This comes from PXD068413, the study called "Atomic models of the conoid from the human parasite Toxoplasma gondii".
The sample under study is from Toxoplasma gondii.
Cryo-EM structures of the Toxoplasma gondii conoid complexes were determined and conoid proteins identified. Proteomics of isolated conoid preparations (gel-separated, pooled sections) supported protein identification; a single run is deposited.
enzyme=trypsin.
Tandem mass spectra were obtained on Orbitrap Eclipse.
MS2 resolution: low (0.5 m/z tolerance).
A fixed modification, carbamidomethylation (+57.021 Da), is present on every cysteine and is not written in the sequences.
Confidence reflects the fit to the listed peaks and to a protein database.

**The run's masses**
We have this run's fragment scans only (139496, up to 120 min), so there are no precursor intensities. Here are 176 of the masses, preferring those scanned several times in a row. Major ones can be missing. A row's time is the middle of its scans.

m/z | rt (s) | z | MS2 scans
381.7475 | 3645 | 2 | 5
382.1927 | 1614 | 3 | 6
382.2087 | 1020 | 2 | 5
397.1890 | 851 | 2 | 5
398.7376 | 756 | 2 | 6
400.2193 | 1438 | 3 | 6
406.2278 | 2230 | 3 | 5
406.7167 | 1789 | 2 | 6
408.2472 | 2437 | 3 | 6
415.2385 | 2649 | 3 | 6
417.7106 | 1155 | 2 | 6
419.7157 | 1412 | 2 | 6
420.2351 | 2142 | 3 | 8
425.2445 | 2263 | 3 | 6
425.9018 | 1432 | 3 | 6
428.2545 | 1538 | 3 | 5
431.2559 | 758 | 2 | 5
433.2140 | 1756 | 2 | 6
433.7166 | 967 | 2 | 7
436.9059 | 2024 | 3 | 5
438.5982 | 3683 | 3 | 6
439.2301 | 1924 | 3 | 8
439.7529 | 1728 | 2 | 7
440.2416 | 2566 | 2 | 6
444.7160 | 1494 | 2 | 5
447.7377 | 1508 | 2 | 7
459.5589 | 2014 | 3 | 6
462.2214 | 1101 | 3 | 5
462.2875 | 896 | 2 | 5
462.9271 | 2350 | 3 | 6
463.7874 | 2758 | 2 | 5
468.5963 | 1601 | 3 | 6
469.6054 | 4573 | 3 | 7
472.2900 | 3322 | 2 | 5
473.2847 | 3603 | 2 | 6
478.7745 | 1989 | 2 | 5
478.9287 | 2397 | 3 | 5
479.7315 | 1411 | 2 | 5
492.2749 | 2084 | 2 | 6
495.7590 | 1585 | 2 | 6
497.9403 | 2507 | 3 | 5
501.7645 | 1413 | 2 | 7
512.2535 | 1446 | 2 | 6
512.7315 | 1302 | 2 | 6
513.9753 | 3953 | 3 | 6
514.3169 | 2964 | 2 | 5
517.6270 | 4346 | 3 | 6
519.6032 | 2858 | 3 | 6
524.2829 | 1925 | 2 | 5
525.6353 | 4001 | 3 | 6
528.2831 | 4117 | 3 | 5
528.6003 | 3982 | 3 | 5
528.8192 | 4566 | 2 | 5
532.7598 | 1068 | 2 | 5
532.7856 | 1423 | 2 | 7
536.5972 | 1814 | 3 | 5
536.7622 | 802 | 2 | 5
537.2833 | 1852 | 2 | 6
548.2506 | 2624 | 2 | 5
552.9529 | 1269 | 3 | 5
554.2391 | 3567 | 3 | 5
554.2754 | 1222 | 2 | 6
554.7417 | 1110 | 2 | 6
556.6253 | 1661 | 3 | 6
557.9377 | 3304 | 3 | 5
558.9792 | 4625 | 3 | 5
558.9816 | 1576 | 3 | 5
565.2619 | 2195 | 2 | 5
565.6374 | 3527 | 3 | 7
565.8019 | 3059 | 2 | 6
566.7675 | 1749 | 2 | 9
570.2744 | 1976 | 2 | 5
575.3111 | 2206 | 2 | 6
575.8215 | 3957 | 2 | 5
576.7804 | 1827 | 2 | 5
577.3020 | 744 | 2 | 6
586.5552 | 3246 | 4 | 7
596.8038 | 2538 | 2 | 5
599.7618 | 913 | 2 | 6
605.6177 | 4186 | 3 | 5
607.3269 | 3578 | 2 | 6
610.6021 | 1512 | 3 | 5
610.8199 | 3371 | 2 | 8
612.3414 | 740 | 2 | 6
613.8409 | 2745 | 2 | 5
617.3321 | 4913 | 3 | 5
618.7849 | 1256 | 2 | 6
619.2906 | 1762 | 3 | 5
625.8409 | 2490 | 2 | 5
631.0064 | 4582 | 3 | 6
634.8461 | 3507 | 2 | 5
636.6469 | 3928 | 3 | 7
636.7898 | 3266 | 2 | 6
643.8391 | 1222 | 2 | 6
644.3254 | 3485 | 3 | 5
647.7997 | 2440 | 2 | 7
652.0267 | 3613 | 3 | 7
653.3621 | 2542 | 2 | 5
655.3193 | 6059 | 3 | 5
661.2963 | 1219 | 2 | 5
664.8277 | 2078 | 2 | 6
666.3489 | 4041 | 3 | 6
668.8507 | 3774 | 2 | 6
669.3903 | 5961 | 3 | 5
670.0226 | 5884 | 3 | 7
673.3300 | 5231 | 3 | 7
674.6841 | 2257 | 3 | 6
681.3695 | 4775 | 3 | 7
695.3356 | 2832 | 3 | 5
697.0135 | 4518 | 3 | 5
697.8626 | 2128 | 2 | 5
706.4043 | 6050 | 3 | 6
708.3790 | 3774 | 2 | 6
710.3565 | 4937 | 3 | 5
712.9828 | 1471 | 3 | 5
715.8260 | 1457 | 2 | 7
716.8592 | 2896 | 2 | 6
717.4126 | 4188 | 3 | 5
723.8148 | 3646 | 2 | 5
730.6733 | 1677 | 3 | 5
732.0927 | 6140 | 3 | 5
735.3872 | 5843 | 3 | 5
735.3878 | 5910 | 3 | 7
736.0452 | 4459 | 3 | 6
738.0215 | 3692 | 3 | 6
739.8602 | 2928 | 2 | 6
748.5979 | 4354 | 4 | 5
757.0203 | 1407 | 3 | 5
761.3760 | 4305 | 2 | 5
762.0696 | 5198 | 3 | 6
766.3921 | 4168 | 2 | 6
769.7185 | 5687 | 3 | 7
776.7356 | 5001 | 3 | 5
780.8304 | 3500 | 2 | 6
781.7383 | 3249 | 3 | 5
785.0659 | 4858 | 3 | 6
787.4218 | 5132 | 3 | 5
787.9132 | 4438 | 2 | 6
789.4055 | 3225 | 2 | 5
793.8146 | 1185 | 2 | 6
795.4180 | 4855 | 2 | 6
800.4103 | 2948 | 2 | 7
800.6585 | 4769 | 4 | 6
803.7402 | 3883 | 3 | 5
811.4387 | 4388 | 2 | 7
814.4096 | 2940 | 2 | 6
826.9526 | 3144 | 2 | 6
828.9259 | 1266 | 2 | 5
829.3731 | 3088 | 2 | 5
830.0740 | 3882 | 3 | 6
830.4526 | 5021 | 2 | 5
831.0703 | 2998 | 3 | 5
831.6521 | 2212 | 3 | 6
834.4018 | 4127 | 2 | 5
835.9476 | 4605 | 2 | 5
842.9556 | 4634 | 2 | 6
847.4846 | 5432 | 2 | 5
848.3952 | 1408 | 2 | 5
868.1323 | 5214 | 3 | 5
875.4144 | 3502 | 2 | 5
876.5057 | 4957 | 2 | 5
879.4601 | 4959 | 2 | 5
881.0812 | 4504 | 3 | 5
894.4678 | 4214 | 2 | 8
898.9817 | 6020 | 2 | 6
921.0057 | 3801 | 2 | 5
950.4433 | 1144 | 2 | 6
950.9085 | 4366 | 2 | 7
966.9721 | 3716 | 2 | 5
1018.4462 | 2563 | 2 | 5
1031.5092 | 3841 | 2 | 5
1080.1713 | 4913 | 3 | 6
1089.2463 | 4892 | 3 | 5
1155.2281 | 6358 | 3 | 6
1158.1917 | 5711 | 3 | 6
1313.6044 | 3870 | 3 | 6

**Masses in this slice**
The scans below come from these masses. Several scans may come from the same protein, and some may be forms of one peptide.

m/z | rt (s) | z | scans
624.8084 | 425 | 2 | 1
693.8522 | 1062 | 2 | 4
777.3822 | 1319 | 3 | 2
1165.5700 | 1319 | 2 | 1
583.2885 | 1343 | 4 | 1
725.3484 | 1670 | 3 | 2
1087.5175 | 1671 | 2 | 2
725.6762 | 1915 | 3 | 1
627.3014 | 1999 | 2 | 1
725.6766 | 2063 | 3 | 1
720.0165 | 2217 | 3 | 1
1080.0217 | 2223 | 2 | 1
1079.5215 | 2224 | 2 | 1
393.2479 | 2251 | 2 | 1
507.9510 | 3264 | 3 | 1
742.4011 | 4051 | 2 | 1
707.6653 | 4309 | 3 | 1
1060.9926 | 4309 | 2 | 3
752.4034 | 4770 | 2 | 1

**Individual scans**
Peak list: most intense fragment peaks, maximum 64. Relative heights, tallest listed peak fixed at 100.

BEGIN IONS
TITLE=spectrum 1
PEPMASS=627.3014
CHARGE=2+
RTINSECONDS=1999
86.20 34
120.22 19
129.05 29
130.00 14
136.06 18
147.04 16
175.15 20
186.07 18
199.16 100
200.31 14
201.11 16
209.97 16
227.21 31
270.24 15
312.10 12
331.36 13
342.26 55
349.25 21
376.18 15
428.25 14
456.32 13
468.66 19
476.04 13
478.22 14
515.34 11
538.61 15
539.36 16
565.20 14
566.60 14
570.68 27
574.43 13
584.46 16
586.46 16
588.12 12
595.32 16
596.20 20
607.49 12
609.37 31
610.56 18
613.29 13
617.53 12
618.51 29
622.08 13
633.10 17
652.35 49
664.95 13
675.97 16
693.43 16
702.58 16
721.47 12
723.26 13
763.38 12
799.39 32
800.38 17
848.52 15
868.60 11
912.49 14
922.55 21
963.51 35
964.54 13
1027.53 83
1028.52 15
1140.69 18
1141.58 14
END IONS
Explained peaks: {"y3": 349.25, "y4": 478.22, "y5": 565.20, "y6": 652.35, "y7": 799.39, "y8": 912.49, "y9": 1027.53, "y10": 1140.69, "b2": 227.21, "b3": 342.26, "b5-H2O": 584.46, "a2": 199.16, "a5": 574.43, "precursor-H2O^2": 618.51, "y7 M+1": 800.38, "y9 M+1": 1028.52, "y10 M+1": 1141.58}
Top hit: ILDIM(ox)SSEKDS
Confidence in the match: confident, 98%

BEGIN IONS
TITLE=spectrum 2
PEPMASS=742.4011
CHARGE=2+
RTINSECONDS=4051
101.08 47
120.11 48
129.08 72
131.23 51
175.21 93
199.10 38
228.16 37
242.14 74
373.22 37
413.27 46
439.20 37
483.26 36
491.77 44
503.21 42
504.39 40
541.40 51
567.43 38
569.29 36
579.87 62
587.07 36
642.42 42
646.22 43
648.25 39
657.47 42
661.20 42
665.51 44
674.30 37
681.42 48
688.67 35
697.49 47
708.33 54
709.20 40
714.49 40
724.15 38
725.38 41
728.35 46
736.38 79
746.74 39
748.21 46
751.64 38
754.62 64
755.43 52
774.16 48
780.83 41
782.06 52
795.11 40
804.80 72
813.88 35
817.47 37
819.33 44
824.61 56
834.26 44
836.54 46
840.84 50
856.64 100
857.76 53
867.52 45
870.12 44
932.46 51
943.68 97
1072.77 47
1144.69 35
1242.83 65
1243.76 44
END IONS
Explained peaks: {"y1": 175.21, "y7": 856.64, "y8": 943.68, "y9": 1072.77, "y11": 1242.83, "b5": 541.40, "y7 M+1": 857.76, "y11 M+1": 1243.76}
Top hit: LQVAESPLPCLTR
Confidence in the match: confident, 99%

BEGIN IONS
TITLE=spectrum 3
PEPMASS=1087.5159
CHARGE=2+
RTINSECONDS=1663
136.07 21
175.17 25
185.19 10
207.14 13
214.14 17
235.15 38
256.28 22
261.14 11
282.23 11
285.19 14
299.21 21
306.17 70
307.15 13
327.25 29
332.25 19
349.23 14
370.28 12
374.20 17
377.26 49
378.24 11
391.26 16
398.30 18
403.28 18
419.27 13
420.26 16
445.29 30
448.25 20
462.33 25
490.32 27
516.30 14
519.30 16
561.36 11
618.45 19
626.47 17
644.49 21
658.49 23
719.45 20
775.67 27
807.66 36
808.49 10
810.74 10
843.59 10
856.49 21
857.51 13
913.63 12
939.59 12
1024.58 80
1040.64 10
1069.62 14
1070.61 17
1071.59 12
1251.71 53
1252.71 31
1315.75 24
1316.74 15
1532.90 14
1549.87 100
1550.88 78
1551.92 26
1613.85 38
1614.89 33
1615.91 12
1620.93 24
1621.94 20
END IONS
Explained peaks: {"y1": 175.17, "y3": 391.26, "y4": 519.30, "y5": 618.45, "y6": 719.45, "y7": 856.49, "y11": 1315.75, "y14": 1613.85, "y14^2": 807.66, "b2": 235.15, "b3": 306.17, "b4": 377.26, "b5": 490.32, "b6": 561.36, "b11": 1070.61, "y3-NH3": 374.20, "b10-NH3": 939.59, "a2": 207.14, "a4": 349.23, "a5": 462.33, "b7 or y11^2": 658.49, "b4 M+1": 378.24, "y7 M+1": 857.51, "b11 M+1": 1071.59, "y11 M+1": 1316.74, "y14 M+1": 1614.89}
Top hit: YAAALAPSNPNTM(ox)HTVQSER
Confidence in the match: confident, 99%

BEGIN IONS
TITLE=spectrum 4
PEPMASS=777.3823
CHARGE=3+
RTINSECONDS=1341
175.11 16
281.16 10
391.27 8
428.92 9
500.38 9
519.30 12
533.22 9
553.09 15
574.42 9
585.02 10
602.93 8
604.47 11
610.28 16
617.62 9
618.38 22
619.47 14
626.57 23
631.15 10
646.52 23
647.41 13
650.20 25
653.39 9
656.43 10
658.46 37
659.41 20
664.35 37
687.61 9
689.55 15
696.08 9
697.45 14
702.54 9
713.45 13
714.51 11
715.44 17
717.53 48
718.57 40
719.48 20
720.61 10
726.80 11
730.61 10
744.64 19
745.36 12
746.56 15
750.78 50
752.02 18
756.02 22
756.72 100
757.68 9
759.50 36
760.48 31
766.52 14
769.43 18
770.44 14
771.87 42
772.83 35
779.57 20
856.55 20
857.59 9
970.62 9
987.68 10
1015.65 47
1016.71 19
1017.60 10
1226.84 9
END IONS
Against scan 3, the neutral mass is about 156.11 Da heavier. Recurring here: that scan's y1, y4, y5, y6 and y7. Moved by the same mass: scan 3's b5 to 646.52 (b6 here), b6 to 717.53 (b7 here), b11 to 1226.84 (b12 here).
Explained peaks: {"y1": 175.11, "y4": 519.30, "y5": 618.38, "y6": 719.48, "y7": 856.55, "y7^2": 428.92, "y9^2": 553.09, "y11^2": 658.46, "y12^2": 715.44, "b6": 646.52, "b7": 717.53, "b10": 1015.65, "b12": 1226.84, "b13^2": 664.35, "a7": 689.55, "y3 or b3": 391.27, "y18^2 or b18^2": 970.62, "precursor-H2O^3": 771.87, "y6 M+1": 720.61, "y7 M+1": 857.59, "b10 M+1": 1016.71}
Top hit: RYAAALAPSNPNTM(ox)HTVQSER
Confidence in the match: confident, 99%

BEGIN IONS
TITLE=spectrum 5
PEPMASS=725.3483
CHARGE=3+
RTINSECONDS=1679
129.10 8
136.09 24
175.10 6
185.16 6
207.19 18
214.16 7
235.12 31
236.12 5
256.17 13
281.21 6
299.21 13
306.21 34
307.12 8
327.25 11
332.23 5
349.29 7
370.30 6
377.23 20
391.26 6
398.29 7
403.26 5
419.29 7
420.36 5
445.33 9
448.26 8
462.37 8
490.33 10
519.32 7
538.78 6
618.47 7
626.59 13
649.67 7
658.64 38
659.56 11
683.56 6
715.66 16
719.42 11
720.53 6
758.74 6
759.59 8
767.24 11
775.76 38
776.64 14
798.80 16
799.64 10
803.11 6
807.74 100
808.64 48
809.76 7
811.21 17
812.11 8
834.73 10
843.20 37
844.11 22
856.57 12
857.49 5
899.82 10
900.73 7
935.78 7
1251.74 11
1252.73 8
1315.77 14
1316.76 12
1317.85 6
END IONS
The same neutral mass as scan 3, at another charge and at about the same time. Recurring here: that scan's y1, y3, y4, y5, y6, y7, y11 and y14^2.
Explained peaks: {"y1": 175.10, "y3": 391.26, "y4": 519.32, "y5": 618.47, "y6": 719.42, "y7": 856.57, "y11": 1315.77, "y11^2": 658.64, "y12^2": 715.66, "y14^2": 807.74, "y14^3": 538.78, "y15^2": 843.20, "y16^2": 899.82, "b2": 235.12, "b3": 306.21, "b4": 377.23, "b5": 490.33, "b6^2": 281.21, "a2": 207.19, "a4": 349.29, "a5": 462.37, "imm(Y)": 136.09, "y6 M+1": 720.53, "y7 M+1": 857.49, "y11 M+1": 1316.76}
Top hit: YAAALAPSNPNTM(ox)HTVQSER
Confidence in the match: confident, 99%

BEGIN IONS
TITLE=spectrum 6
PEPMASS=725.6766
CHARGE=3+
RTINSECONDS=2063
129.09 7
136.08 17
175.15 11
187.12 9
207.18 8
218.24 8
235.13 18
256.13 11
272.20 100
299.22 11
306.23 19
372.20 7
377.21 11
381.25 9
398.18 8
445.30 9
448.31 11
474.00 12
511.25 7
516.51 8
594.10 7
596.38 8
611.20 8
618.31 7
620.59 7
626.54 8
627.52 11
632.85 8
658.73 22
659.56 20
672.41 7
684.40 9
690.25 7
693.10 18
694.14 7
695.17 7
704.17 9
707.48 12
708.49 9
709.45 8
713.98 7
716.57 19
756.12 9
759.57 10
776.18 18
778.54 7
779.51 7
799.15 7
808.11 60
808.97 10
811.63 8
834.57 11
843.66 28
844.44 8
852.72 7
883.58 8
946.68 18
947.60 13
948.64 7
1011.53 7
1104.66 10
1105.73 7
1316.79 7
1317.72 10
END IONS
Relative to scan 5, this peptide measures about 0.98 Da heavier. Recurring here: that scan's b2, b3, b4, y1, y5, y11^2, y14^2 and y15^2.
Explained peaks: {"y1": 175.15, "y5": 618.31, "y9": 1104.66, "y11": 1316.79, "y11^2": 658.73, "y13^2": 759.57, "y14^2": 808.11, "y15^2": 843.66, "b2": 235.13, "b3": 306.23, "b4": 377.21, "y14-H2O^2": 799.15, "y15-H2O^2": 834.57, "b6-H2O^2": 272.20, "a2": 207.18, "imm(Y)": 136.08, "y9 M+1": 1105.73}
Top hit: YAAALAPSNPN(deam)TM(ox)HTVQSER
Confidence in the match: likely, 70%
Lower-ranked matches: YAAALAPSN(deam)PNTM(ox)HTVQSER (unlikely, 25%)
Positional isomers that this scan does not fully resolve.

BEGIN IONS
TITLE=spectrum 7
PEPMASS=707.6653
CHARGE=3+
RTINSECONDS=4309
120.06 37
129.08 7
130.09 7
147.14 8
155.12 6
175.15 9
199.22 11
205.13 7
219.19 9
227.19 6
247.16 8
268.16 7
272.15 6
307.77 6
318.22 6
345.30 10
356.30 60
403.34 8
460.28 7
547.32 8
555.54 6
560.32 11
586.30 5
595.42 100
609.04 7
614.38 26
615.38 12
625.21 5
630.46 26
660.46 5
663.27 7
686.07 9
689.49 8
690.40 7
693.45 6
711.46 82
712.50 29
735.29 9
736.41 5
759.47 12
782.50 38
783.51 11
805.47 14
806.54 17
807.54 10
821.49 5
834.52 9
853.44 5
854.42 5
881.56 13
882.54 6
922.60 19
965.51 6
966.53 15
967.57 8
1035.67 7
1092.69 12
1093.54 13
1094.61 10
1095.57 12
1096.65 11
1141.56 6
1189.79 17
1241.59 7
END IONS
Explained peaks: {"y1": 175.15, "y3": 345.30, "y4": 460.28, "y6": 614.38, "y6^2": 307.77, "y7": 711.46, "y7^2": 356.30, "y8": 782.50, "y9": 881.56, "b2": 247.16, "b6": 735.29, "b7": 834.52, "b10": 1093.54, "b10^2": 547.32, "y7-H2O": 693.45, "a2": 219.19, "imm(F)": 120.06, "y6 M+1": 615.38, "y7 M+1": 712.50, "b6 M+1": 736.41, "y8 M+1": 783.51, "y9 M+1": 882.54, "b10 M+1": 1094.61}
Top hit: FVEDDEVSDGFVAPPGDAVR
Confidence in the match: confident, 99%

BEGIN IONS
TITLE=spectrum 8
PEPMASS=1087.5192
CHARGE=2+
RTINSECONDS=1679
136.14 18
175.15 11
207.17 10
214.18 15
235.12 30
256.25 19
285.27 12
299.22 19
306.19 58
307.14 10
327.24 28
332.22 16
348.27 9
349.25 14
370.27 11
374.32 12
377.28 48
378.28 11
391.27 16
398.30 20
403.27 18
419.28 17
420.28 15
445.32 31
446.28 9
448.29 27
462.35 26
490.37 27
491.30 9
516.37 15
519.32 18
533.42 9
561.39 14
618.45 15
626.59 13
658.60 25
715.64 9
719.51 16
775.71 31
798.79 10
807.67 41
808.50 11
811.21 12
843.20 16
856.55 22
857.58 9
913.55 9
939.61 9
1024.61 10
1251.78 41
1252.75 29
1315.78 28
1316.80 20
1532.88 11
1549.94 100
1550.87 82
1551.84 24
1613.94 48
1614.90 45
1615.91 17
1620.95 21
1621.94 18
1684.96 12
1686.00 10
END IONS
Same neutral mass as scan 5, in a different charge state and at about the same time. Shared peaks include scan 5's y4, y5, y6, y7, y11, y12^2, y14^2 and y15^2.
Explained peaks: {"y1": 175.15, "y3": 391.27, "y4": 519.32, "y5": 618.45, "y6": 719.51, "y7": 856.55, "y11": 1315.78, "y12^2": 715.64, "y14": 1613.94, "y14^2": 807.67, "y15": 1684.96, "y15^2": 843.20, "b2": 235.12, "b3": 306.19, "b4": 377.28, "b5": 490.37, "b6": 561.39, "y3-NH3": 374.32, "b10-NH3": 939.61, "a2": 207.17, "a4": 349.25, "a5": 462.35, "a6": 533.42, "b7 or y11^2": 658.60, "b4 M+1": 378.28, "b5 M+1": 491.30, "y7 M+1": 857.58, "y11 M+1": 1316.80, "y14 M+1": 1614.90, "y15 M+1": 1686.00}
Top hit: YAAALAPSNPNTM(ox)HTVQSER
Confidence in the match: confident, 99%

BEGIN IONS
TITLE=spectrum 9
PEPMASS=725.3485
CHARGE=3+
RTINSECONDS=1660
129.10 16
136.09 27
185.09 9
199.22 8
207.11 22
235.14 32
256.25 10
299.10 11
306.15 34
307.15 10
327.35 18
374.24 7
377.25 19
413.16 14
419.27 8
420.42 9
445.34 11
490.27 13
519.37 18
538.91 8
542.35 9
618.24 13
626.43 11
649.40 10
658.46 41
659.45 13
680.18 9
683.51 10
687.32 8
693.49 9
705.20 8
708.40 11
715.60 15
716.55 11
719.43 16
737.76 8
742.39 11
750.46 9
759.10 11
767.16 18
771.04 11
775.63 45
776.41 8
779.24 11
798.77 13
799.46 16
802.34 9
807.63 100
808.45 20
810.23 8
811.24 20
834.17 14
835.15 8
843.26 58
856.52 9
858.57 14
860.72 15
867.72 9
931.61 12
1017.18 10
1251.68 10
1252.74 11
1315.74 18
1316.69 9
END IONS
The same neutral mass as scan 8, at another charge and at about the same time. Shared peaks include scan 8's b5, y4, y6, y7, y11, y12^2, y14^2 and y15^2.
Explained peaks: {"y4": 519.37, "y6": 719.43, "y7": 856.52, "y11": 1315.74, "y12^2": 715.60, "y13^2": 759.10, "y14^2": 807.63, "y14^3": 538.91, "y15^2": 843.26, "b2": 235.14, "b3": 306.15, "b4": 377.25, "b5": 490.27, "b15^2": 779.24, "y3-NH3": 374.24, "y11-H2O^2": 649.40, "a2": 207.11, "b7 or y11^2": 658.46, "imm(Y)": 136.09, "y11 M+1": 1316.69}
Top hit: YAAALAPSNPNTM(ox)HTVQSER
Confidence in the match: confident, 99%

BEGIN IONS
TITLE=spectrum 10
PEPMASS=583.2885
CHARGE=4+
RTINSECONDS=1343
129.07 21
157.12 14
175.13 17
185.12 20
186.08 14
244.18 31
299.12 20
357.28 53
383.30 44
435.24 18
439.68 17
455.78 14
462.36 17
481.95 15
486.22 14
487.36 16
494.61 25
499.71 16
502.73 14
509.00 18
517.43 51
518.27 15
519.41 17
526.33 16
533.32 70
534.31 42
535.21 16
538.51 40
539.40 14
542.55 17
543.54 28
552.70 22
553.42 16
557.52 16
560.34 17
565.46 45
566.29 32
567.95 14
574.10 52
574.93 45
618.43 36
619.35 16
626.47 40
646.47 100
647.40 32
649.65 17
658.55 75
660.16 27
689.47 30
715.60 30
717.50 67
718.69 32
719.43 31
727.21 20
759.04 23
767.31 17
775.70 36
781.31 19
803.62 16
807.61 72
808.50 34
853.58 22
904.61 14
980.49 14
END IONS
Same neutral mass as scan 4, in a different charge state and at about the same time. Shared peaks include scan 4's b6, b7, y1, y4, y5, y6, y11^2 and y12^2.
Explained peaks: {"y1": 175.13, "y4": 519.41, "y5": 618.43, "y6": 719.43, "y11^2": 658.55, "y12^2": 715.60, "y13^2": 759.04, "y14^2": 807.61, "b4": 462.36, "b5": 533.32, "b6": 646.47, "b7": 717.50, "y5 M+1": 619.35, "b6 M+1": 647.40, "b7 M+1": 718.69}
Top hit: RYAAALAPSNPNTM(ox)HTVQSER
Confidence in the match: confident, 99%

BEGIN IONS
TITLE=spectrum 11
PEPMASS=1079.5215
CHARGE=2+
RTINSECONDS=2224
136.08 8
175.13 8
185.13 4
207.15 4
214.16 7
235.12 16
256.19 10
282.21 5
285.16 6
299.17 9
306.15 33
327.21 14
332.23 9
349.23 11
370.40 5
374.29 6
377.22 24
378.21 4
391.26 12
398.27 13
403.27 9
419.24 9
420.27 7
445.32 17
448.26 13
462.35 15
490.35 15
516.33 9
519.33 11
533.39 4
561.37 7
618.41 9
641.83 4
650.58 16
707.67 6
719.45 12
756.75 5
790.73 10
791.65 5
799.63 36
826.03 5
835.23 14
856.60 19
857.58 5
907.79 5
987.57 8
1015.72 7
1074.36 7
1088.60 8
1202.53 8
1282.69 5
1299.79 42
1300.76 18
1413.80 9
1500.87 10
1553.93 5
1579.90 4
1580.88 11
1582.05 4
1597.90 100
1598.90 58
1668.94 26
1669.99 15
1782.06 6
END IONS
Compared with scan 3, the neutral mass is about 15.99 Da lighter. Recurring here: that scan's b5, b6, y1, y3, y4, y5, y6 and y7. Shifted by that mass, divided by the ion's charge: scan 3's y11 to 1299.79, y14 to 1597.90, y14^2 to 799.63.
Explained peaks: {"y1": 175.13, "y3": 391.26, "y4": 519.33, "y5": 618.41, "y6": 719.45, "y7": 856.60, "y8": 987.57, "y9": 1088.60, "y10": 1202.53, "y11": 1299.79, "y11^2": 650.58, "y12": 1413.80, "y12^2": 707.67, "y13": 1500.87, "y14": 1597.90, "y14^2": 799.63, "y15": 1668.94, "y15^2": 835.23, "y16": 1782.06, "b2": 235.12, "b3": 306.15, "b4": 377.22, "b5": 490.35, "b6": 561.37, "y3-NH3": 374.29, "y11-NH3": 1282.69, "y14-H2O": 1579.90, "y14-NH3": 1580.88, "y14-H2O^2": 790.73, "y15-H2O^2": 826.03, "a2": 207.15, "a4": 349.23, "a5": 462.35, "a6": 533.39, "b4 M+1": 378.21, "y7 M+1": 857.58, "y11 M+1": 1300.76, "y14-NH3 M+1": 1582.05, "y14 M+1": 1598.90, "y15 M+1": 1669.99}
Top hit: YAAALAPSNPNTMHTVQSER
Confidence in the match: confident, 99%

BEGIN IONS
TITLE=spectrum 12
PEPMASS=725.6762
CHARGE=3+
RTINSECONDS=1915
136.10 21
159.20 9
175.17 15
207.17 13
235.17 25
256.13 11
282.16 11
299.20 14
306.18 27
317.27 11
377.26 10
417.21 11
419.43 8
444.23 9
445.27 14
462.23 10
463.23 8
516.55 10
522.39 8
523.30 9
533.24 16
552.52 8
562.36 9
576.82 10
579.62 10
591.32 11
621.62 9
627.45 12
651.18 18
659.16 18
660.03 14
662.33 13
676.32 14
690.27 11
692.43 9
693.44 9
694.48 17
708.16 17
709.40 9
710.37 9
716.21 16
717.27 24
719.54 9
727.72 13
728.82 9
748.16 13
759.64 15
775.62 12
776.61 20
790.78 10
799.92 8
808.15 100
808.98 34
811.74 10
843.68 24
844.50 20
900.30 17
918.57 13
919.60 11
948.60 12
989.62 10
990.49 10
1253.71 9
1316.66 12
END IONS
Compared with scan 8, the neutral mass is about 0.98 Da heavier. The peaks in common include that scan's b2, b3, b4, y1, y6, y14^2 and y15^2.
Explained peaks: {"y1": 175.17, "y6": 719.54, "y11": 1316.66, "y11^2": 659.16, "y12^2": 716.21, "y13^2": 759.64, "y14^2": 808.15, "y15^2": 843.68, "y16^2": 900.30, "b2": 235.17, "b3": 306.18, "b4": 377.26, "a2": 207.17, "imm(Y)": 136.10}
Top hit: YAAALAPSNPN(deam)TM(ox)HTVQSER
Confidence in the match: probable, 90%

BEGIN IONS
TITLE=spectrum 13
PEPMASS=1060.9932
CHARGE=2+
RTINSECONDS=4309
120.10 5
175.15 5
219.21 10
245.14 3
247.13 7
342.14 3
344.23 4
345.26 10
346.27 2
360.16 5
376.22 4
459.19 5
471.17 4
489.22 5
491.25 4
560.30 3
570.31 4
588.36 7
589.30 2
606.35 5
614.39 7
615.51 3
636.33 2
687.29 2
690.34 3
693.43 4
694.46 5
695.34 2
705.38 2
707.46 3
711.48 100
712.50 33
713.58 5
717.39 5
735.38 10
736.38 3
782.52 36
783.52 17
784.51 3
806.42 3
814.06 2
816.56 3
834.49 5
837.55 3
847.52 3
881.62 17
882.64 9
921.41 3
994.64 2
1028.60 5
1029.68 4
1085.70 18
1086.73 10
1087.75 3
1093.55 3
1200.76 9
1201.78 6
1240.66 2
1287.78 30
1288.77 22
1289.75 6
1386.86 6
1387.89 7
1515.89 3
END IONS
Same neutral mass as scan 7, in a different charge state and at about the same time. The peaks in common include scan 7's b7, b10, y1, y3, y6, y7, y8 and y9.
Explained peaks: {"y1": 175.15, "y3": 345.26, "y6": 614.39, "y7": 711.48, "y8": 782.52, "y9": 881.62, "y10": 1028.60, "y11": 1085.70, "y12": 1200.76, "y13": 1287.78, "y14": 1386.86, "y15": 1515.89, "b2": 247.13, "b3": 376.22, "b4": 491.25, "b5": 606.35, "b6": 735.38, "b7": 834.49, "b8": 921.41, "b10": 1093.55, "b11": 1240.66, "y7-H2O": 693.43, "y7-NH3": 694.46, "b5-H2O": 588.36, "b6-H2O": 717.39, "a2": 219.21, "a6": 707.46, "a7": 806.42, "y6 M+1": 615.51, "y7-NH3 M+1": 695.34, "y7 M+1": 712.50, "b6 M+1": 736.38, "y8 M+1": 783.52, "y9 M+1": 882.64, "y10 M+1": 1029.68, "y11 M+1": 1086.73, "y12 M+1": 1201.78, "y13 M+1": 1288.77}
Top hit: FVEDDEVSDGFVAPPGDAVR
Confidence in the match: confident, 99%

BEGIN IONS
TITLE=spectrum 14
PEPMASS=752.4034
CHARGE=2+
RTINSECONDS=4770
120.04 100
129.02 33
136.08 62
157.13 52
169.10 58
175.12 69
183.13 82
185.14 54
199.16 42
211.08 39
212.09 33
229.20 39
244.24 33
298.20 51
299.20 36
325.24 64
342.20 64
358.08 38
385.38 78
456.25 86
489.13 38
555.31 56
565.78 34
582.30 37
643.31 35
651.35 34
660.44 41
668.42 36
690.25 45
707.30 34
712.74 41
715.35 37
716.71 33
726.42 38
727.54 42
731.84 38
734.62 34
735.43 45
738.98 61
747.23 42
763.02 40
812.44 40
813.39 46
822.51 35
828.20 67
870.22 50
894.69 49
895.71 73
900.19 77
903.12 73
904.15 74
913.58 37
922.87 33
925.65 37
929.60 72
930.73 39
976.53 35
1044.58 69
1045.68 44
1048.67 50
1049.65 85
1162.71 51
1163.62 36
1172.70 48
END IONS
Explained peaks: {"y1": 175.12, "y3": 385.38, "y4": 456.25, "y5": 555.31, "y6": 668.42, "y8": 929.60, "y9": 1044.58, "y10": 1172.70, "y11^2": 660.44, "b2": 185.14, "b9": 1048.67, "a2 or y1-H2O": 157.13, "imm(F)": 120.04, "y8 M+1": 930.73, "y9 M+1": 1045.68}
Top hit: ALFQDTCLVAPLR
Confidence in the match: confident, 99%

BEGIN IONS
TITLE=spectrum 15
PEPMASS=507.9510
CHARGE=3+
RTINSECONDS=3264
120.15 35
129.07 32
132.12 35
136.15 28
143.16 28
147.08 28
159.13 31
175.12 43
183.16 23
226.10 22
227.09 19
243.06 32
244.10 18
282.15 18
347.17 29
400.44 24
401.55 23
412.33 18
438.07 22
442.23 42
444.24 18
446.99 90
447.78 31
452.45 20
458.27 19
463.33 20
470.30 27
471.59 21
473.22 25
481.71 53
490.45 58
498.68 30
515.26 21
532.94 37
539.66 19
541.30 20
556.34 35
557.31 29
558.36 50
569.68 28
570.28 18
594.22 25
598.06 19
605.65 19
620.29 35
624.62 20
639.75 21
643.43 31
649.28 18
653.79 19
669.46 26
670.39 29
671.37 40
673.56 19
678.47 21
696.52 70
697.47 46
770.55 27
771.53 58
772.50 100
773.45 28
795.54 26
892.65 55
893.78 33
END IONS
Explained peaks: {"y1": 175.12, "y6": 696.52, "y7": 795.54, "y8": 892.65, "y8^2": 446.99, "y10^2": 532.94, "y12^2": 620.29, "b5": 458.27, "b6": 515.26, "b10^2": 442.23, "y6-H2O": 678.47, "a2": 143.16, "y8 M+1": 893.78}
Top hit: LGISSGDPVGTHILR
Confidence in the match: confident, 99%

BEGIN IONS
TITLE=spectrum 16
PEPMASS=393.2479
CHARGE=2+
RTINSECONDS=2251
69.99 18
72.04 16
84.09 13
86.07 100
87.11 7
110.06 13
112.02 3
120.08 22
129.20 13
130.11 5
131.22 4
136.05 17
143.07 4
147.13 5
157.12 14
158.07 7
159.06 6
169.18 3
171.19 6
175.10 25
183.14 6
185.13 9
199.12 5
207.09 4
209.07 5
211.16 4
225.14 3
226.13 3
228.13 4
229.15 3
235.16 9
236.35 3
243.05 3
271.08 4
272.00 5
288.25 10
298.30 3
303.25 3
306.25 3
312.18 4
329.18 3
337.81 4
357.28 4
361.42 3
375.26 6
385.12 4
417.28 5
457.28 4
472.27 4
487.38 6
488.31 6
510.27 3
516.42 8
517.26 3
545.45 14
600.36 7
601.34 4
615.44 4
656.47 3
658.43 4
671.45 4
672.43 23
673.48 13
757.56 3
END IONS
Explained peaks: -
Top hit: unknown

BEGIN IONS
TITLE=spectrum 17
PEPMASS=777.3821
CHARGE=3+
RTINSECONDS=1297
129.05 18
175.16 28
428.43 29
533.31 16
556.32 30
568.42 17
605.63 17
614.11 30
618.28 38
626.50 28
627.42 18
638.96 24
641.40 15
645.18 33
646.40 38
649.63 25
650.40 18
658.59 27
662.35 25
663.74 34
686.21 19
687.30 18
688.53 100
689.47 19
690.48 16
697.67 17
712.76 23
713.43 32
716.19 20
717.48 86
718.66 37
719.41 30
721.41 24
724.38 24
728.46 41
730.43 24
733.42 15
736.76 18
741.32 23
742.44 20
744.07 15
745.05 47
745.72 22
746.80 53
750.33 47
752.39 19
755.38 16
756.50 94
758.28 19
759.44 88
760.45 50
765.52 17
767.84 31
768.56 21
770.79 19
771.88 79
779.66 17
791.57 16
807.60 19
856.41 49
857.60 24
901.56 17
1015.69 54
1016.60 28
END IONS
Same neutral mass as scan 10, in a different charge state. The peaks in common include scan 10's b5, b6, b7, y1, y5, y6, y11^2 and y14^2.
Explained peaks: {"y1": 175.16, "y5": 618.28, "y6": 719.41, "y7": 856.41, "y11^2": 658.59, "y14^2": 807.60, "b5": 533.31, "b6": 646.40, "b7": 717.48, "b9": 901.56, "b10": 1015.69, "b12^2": 614.11, "b7 M+1": 718.66, "y7 M+1": 857.60, "b10 M+1": 1016.60}
Top hit: RYAAALAPSNPNTM(ox)HTVQSER
Confidence in the match: confident, 99%

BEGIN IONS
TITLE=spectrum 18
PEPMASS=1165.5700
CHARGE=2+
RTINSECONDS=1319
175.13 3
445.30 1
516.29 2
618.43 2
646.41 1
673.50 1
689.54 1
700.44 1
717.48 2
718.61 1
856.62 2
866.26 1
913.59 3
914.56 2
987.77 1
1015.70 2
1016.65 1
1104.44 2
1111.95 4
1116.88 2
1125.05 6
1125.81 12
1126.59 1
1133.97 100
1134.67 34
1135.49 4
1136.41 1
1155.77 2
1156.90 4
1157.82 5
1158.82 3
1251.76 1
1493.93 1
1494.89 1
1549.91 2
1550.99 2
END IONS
Explained peaks: {"y1": 175.13, "y9": 1104.44, "b7": 717.48, "b4-NH3": 445.30, "b7-NH3": 700.44, "precursor-H2O^2": 1156.90, "b7 M+1": 718.61}
Top hit: RYAAALAPSNPNTM(ox)HTVQSER
Confidence in the match: probable, 90%

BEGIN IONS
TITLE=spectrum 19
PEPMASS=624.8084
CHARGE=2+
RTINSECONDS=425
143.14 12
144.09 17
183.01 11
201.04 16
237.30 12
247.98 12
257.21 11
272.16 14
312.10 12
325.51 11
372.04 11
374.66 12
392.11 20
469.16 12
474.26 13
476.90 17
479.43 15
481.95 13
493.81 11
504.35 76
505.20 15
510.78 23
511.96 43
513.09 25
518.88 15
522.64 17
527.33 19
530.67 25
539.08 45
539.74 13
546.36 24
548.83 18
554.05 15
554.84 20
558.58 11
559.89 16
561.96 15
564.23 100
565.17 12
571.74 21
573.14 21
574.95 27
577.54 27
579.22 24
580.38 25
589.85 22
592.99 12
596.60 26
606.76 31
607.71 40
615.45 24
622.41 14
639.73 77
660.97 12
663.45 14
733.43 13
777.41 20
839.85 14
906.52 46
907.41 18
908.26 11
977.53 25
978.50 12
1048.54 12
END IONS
Explained peaks: {"y2": 247.98, "y5": 504.35, "y8": 777.41, "y9": 906.52, "y10": 977.53, "y11": 1048.54, "b2": 201.04, "b3": 272.16, "b6": 573.14, "b2-H2O": 183.01, "y5 M+1": 505.20, "y9 M+1": 907.41, "y10 M+1": 978.50}
Top hit: EAAAETTAGAQTK
Confidence in the match: confident, 99%

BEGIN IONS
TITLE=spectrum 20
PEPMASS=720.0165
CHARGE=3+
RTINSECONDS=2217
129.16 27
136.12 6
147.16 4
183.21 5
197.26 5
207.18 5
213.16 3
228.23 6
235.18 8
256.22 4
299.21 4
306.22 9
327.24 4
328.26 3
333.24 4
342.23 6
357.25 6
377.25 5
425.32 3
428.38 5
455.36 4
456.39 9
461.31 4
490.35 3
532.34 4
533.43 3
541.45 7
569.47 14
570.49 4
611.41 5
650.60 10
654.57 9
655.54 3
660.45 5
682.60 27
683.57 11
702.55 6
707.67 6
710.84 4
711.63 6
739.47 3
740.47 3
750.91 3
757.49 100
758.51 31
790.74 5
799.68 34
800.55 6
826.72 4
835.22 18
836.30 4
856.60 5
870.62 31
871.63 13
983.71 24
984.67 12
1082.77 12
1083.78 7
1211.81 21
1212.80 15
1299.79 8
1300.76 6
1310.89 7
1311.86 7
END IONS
Same neutral mass as scan 11, in a different charge state and at about the same time. Shared peaks include scan 11's b4, b5, y7, y11, y11^2, y12^2, y14^2 and y15^2.
Explained peaks: {"y7": 856.60, "y11": 1299.79, "y11^2": 650.60, "y12^2": 707.67, "y13^2": 750.91, "y14^2": 799.68, "y15^2": 835.22, "b2": 235.18, "b3": 306.22, "b4": 377.25, "b5": 490.35, "b19-H2O^2": 983.71, "a2": 207.18, "y11 M+1": 1300.76}
Top hit: YAAALAPSNPNTMHTVQSER
Confidence in the match: probable, 90%

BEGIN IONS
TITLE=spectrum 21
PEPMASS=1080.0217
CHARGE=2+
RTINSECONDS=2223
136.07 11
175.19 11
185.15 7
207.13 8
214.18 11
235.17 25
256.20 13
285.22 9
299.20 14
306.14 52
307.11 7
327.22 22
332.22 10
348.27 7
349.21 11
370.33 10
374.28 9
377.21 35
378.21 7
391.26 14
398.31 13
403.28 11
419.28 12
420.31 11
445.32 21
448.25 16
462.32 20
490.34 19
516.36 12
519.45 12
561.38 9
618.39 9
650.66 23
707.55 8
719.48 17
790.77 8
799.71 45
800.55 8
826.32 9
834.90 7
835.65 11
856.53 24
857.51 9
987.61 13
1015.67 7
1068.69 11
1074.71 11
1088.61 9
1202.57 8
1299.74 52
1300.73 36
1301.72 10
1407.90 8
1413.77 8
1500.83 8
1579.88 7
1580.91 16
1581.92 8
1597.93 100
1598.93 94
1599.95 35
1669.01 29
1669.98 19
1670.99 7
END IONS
Explained peaks: {"y1": 175.19, "y3": 391.26, "y4": 519.45, "y5": 618.39, "y6": 719.48, "y7": 856.53, "y8": 987.61, "y9": 1088.61, "y10": 1202.57, "y11": 1299.74, "y11^2": 650.66, "y12": 1413.77, "y12^2": 707.55, "y13": 1500.83, "y14": 1597.93, "y14^2": 799.71, "y15": 1669.01, "y15^2": 834.90, "b2": 235.17, "b3": 306.14, "b4": 377.21, "b5": 490.34, "b6": 561.38, "y3-NH3": 374.28, "y14-H2O": 1579.88, "a2": 207.13, "a4": 349.21, "a5": 462.32, "b4 M+1": 378.21, "y7 M+1": 857.51, "y11 M+1": 1300.73, "y14 M+1": 1598.93, "y15 M+1": 1669.98}
Top hit: YAAALAPSNPNTMHTVQSER as its M+1 isotope
Confidence in the match: confident, 99%

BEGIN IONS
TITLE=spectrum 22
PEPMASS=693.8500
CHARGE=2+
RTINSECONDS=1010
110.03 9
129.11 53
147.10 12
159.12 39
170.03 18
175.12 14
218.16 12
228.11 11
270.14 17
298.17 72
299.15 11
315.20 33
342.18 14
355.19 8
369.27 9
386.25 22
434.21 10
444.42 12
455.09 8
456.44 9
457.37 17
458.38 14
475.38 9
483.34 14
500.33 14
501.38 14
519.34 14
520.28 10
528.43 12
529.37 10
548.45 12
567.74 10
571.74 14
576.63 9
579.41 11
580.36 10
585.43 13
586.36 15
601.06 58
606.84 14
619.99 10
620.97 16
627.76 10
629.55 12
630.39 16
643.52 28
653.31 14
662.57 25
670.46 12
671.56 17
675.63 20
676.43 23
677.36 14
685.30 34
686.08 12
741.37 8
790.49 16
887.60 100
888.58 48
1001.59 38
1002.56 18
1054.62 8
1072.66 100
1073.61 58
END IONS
Explained peaks: {"y1": 147.10, "y2": 218.16, "y3": 355.19, "y6": 586.36, "y7": 643.52, "y8": 790.49, "y9": 887.60, "y9^2": 444.42, "y10": 1001.59, "y10^2": 501.38, "y11": 1072.66, "y12^2": 601.06, "b2": 315.20, "b3": 386.25, "b4": 500.33, "y1-H2O": 129.11, "y11-H2O": 1054.62, "b2-NH3": 298.17, "b3-NH3": 369.27, "b4-NH3": 483.34, "b5-H2O": 579.41, "precursor-H2O^2": 685.30, "imm(H)": 110.03, "y9 M+1": 888.58, "y10 M+1": 1002.56, "y11 M+1": 1073.61}
Top hit: WKANPFGGSSHAK
Confidence in the match: confident, 99%

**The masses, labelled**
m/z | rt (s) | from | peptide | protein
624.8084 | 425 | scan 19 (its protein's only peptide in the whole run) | EAAAETTAGAQTK | arginine--tRNA ligase (S8EZ47) (rests on one peptide)
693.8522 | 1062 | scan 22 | WKANPFGGSSHAK | RPS23
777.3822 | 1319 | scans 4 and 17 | RYAAALAPSNPNTM(ox)HTVQSER | Sjogren's syndrome/scleroderma autoantigen 1 (Autoantigen p27) protein (S8GEK6)
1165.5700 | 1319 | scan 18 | RYAAALAPSNPNTM(ox)HTVQSER | Sjogren's syndrome/scleroderma autoantigen 1 (Autoantigen p27) protein (S8GEK6)
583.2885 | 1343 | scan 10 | RYAAALAPSNPNTM(ox)HTVQSER | Sjogren's syndrome/scleroderma autoantigen 1 (Autoantigen p27) protein (S8GEK6)
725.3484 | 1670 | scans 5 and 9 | YAAALAPSNPNTM(ox)HTVQSER | Sjogren's syndrome/scleroderma autoantigen 1 (Autoantigen p27) protein (S8GEK6)
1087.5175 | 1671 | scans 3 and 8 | YAAALAPSNPNTM(ox)HTVQSER | Sjogren's syndrome/scleroderma autoantigen 1 (Autoantigen p27) protein (S8GEK6)
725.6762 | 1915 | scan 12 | YAAALAPSNPN(deam)TM(ox)HTVQSER | Sjogren's syndrome/scleroderma autoantigen 1 (Autoantigen p27) protein (S8GEK6)
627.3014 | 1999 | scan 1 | ILDIM(ox)SSEKDS | Cytochrome c, putative (A0A125YS54)
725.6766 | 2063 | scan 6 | YAAALAPSNPN(deam)TM(ox)HTVQSER (site uncertain) | Sjogren's syndrome/scleroderma autoantigen 1 (Autoantigen p27) protein (S8GEK6)
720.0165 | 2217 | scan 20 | YAAALAPSNPNTMHTVQSER | Sjogren's syndrome/scleroderma autoantigen 1 (Autoantigen p27) protein (S8GEK6)
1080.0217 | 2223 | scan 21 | YAAALAPSNPNTMHTVQSER as its M+1 isotope | Sjogren's syndrome/scleroderma autoantigen 1 (Autoantigen p27) protein (S8GEK6)
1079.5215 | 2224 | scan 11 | YAAALAPSNPNTMHTVQSER | Sjogren's syndrome/scleroderma autoantigen 1 (Autoantigen p27) protein (S8GEK6)
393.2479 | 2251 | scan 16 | unknown | -
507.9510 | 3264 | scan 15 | LGISSGDPVGTHILR | Tetratricopeptide repeat-containing protein (S8EWB4)
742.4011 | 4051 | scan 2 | LQVAESPLPCLTR | Tetratricopeptide repeat-containing protein (S8EWB4)
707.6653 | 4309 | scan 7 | FVEDDEVSDGFVAPPGDAVR | Cytochrome c, putative (A0A125YS54)
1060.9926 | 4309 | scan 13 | FVEDDEVSDGFVAPPGDAVR | Cytochrome c, putative (A0A125YS54)
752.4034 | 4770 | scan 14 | ALFQDTCLVAPLR | Tetratricopeptide repeat-containing protein (S8EWB4)

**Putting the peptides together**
- Scans 1, 7 and 13: 2 peptides of Cytochrome c, putative (TGME49_229420, A0A125YS54). These scans cover residues 18-37 and 153-163 of its 163 residues.
- Scans 2, 14 and 15: 3 peptides of Tetratricopeptide repeat-containing protein (TGME49_278630, S8EWB4). These scans cover residues 157-171, 248-260 and 320-332 of its 981 residues.
- Scans 3, 4, 5, 6, 8, 9, 10, 11, 12, 17, 18, 20 and 21: 2 peptides of Sjogren's syndrome/scleroderma autoantigen 1 (Autoantigen p27) protein (TGME49_212260, S8GEK6). These scans cover residues 311-331 of its 351 residues.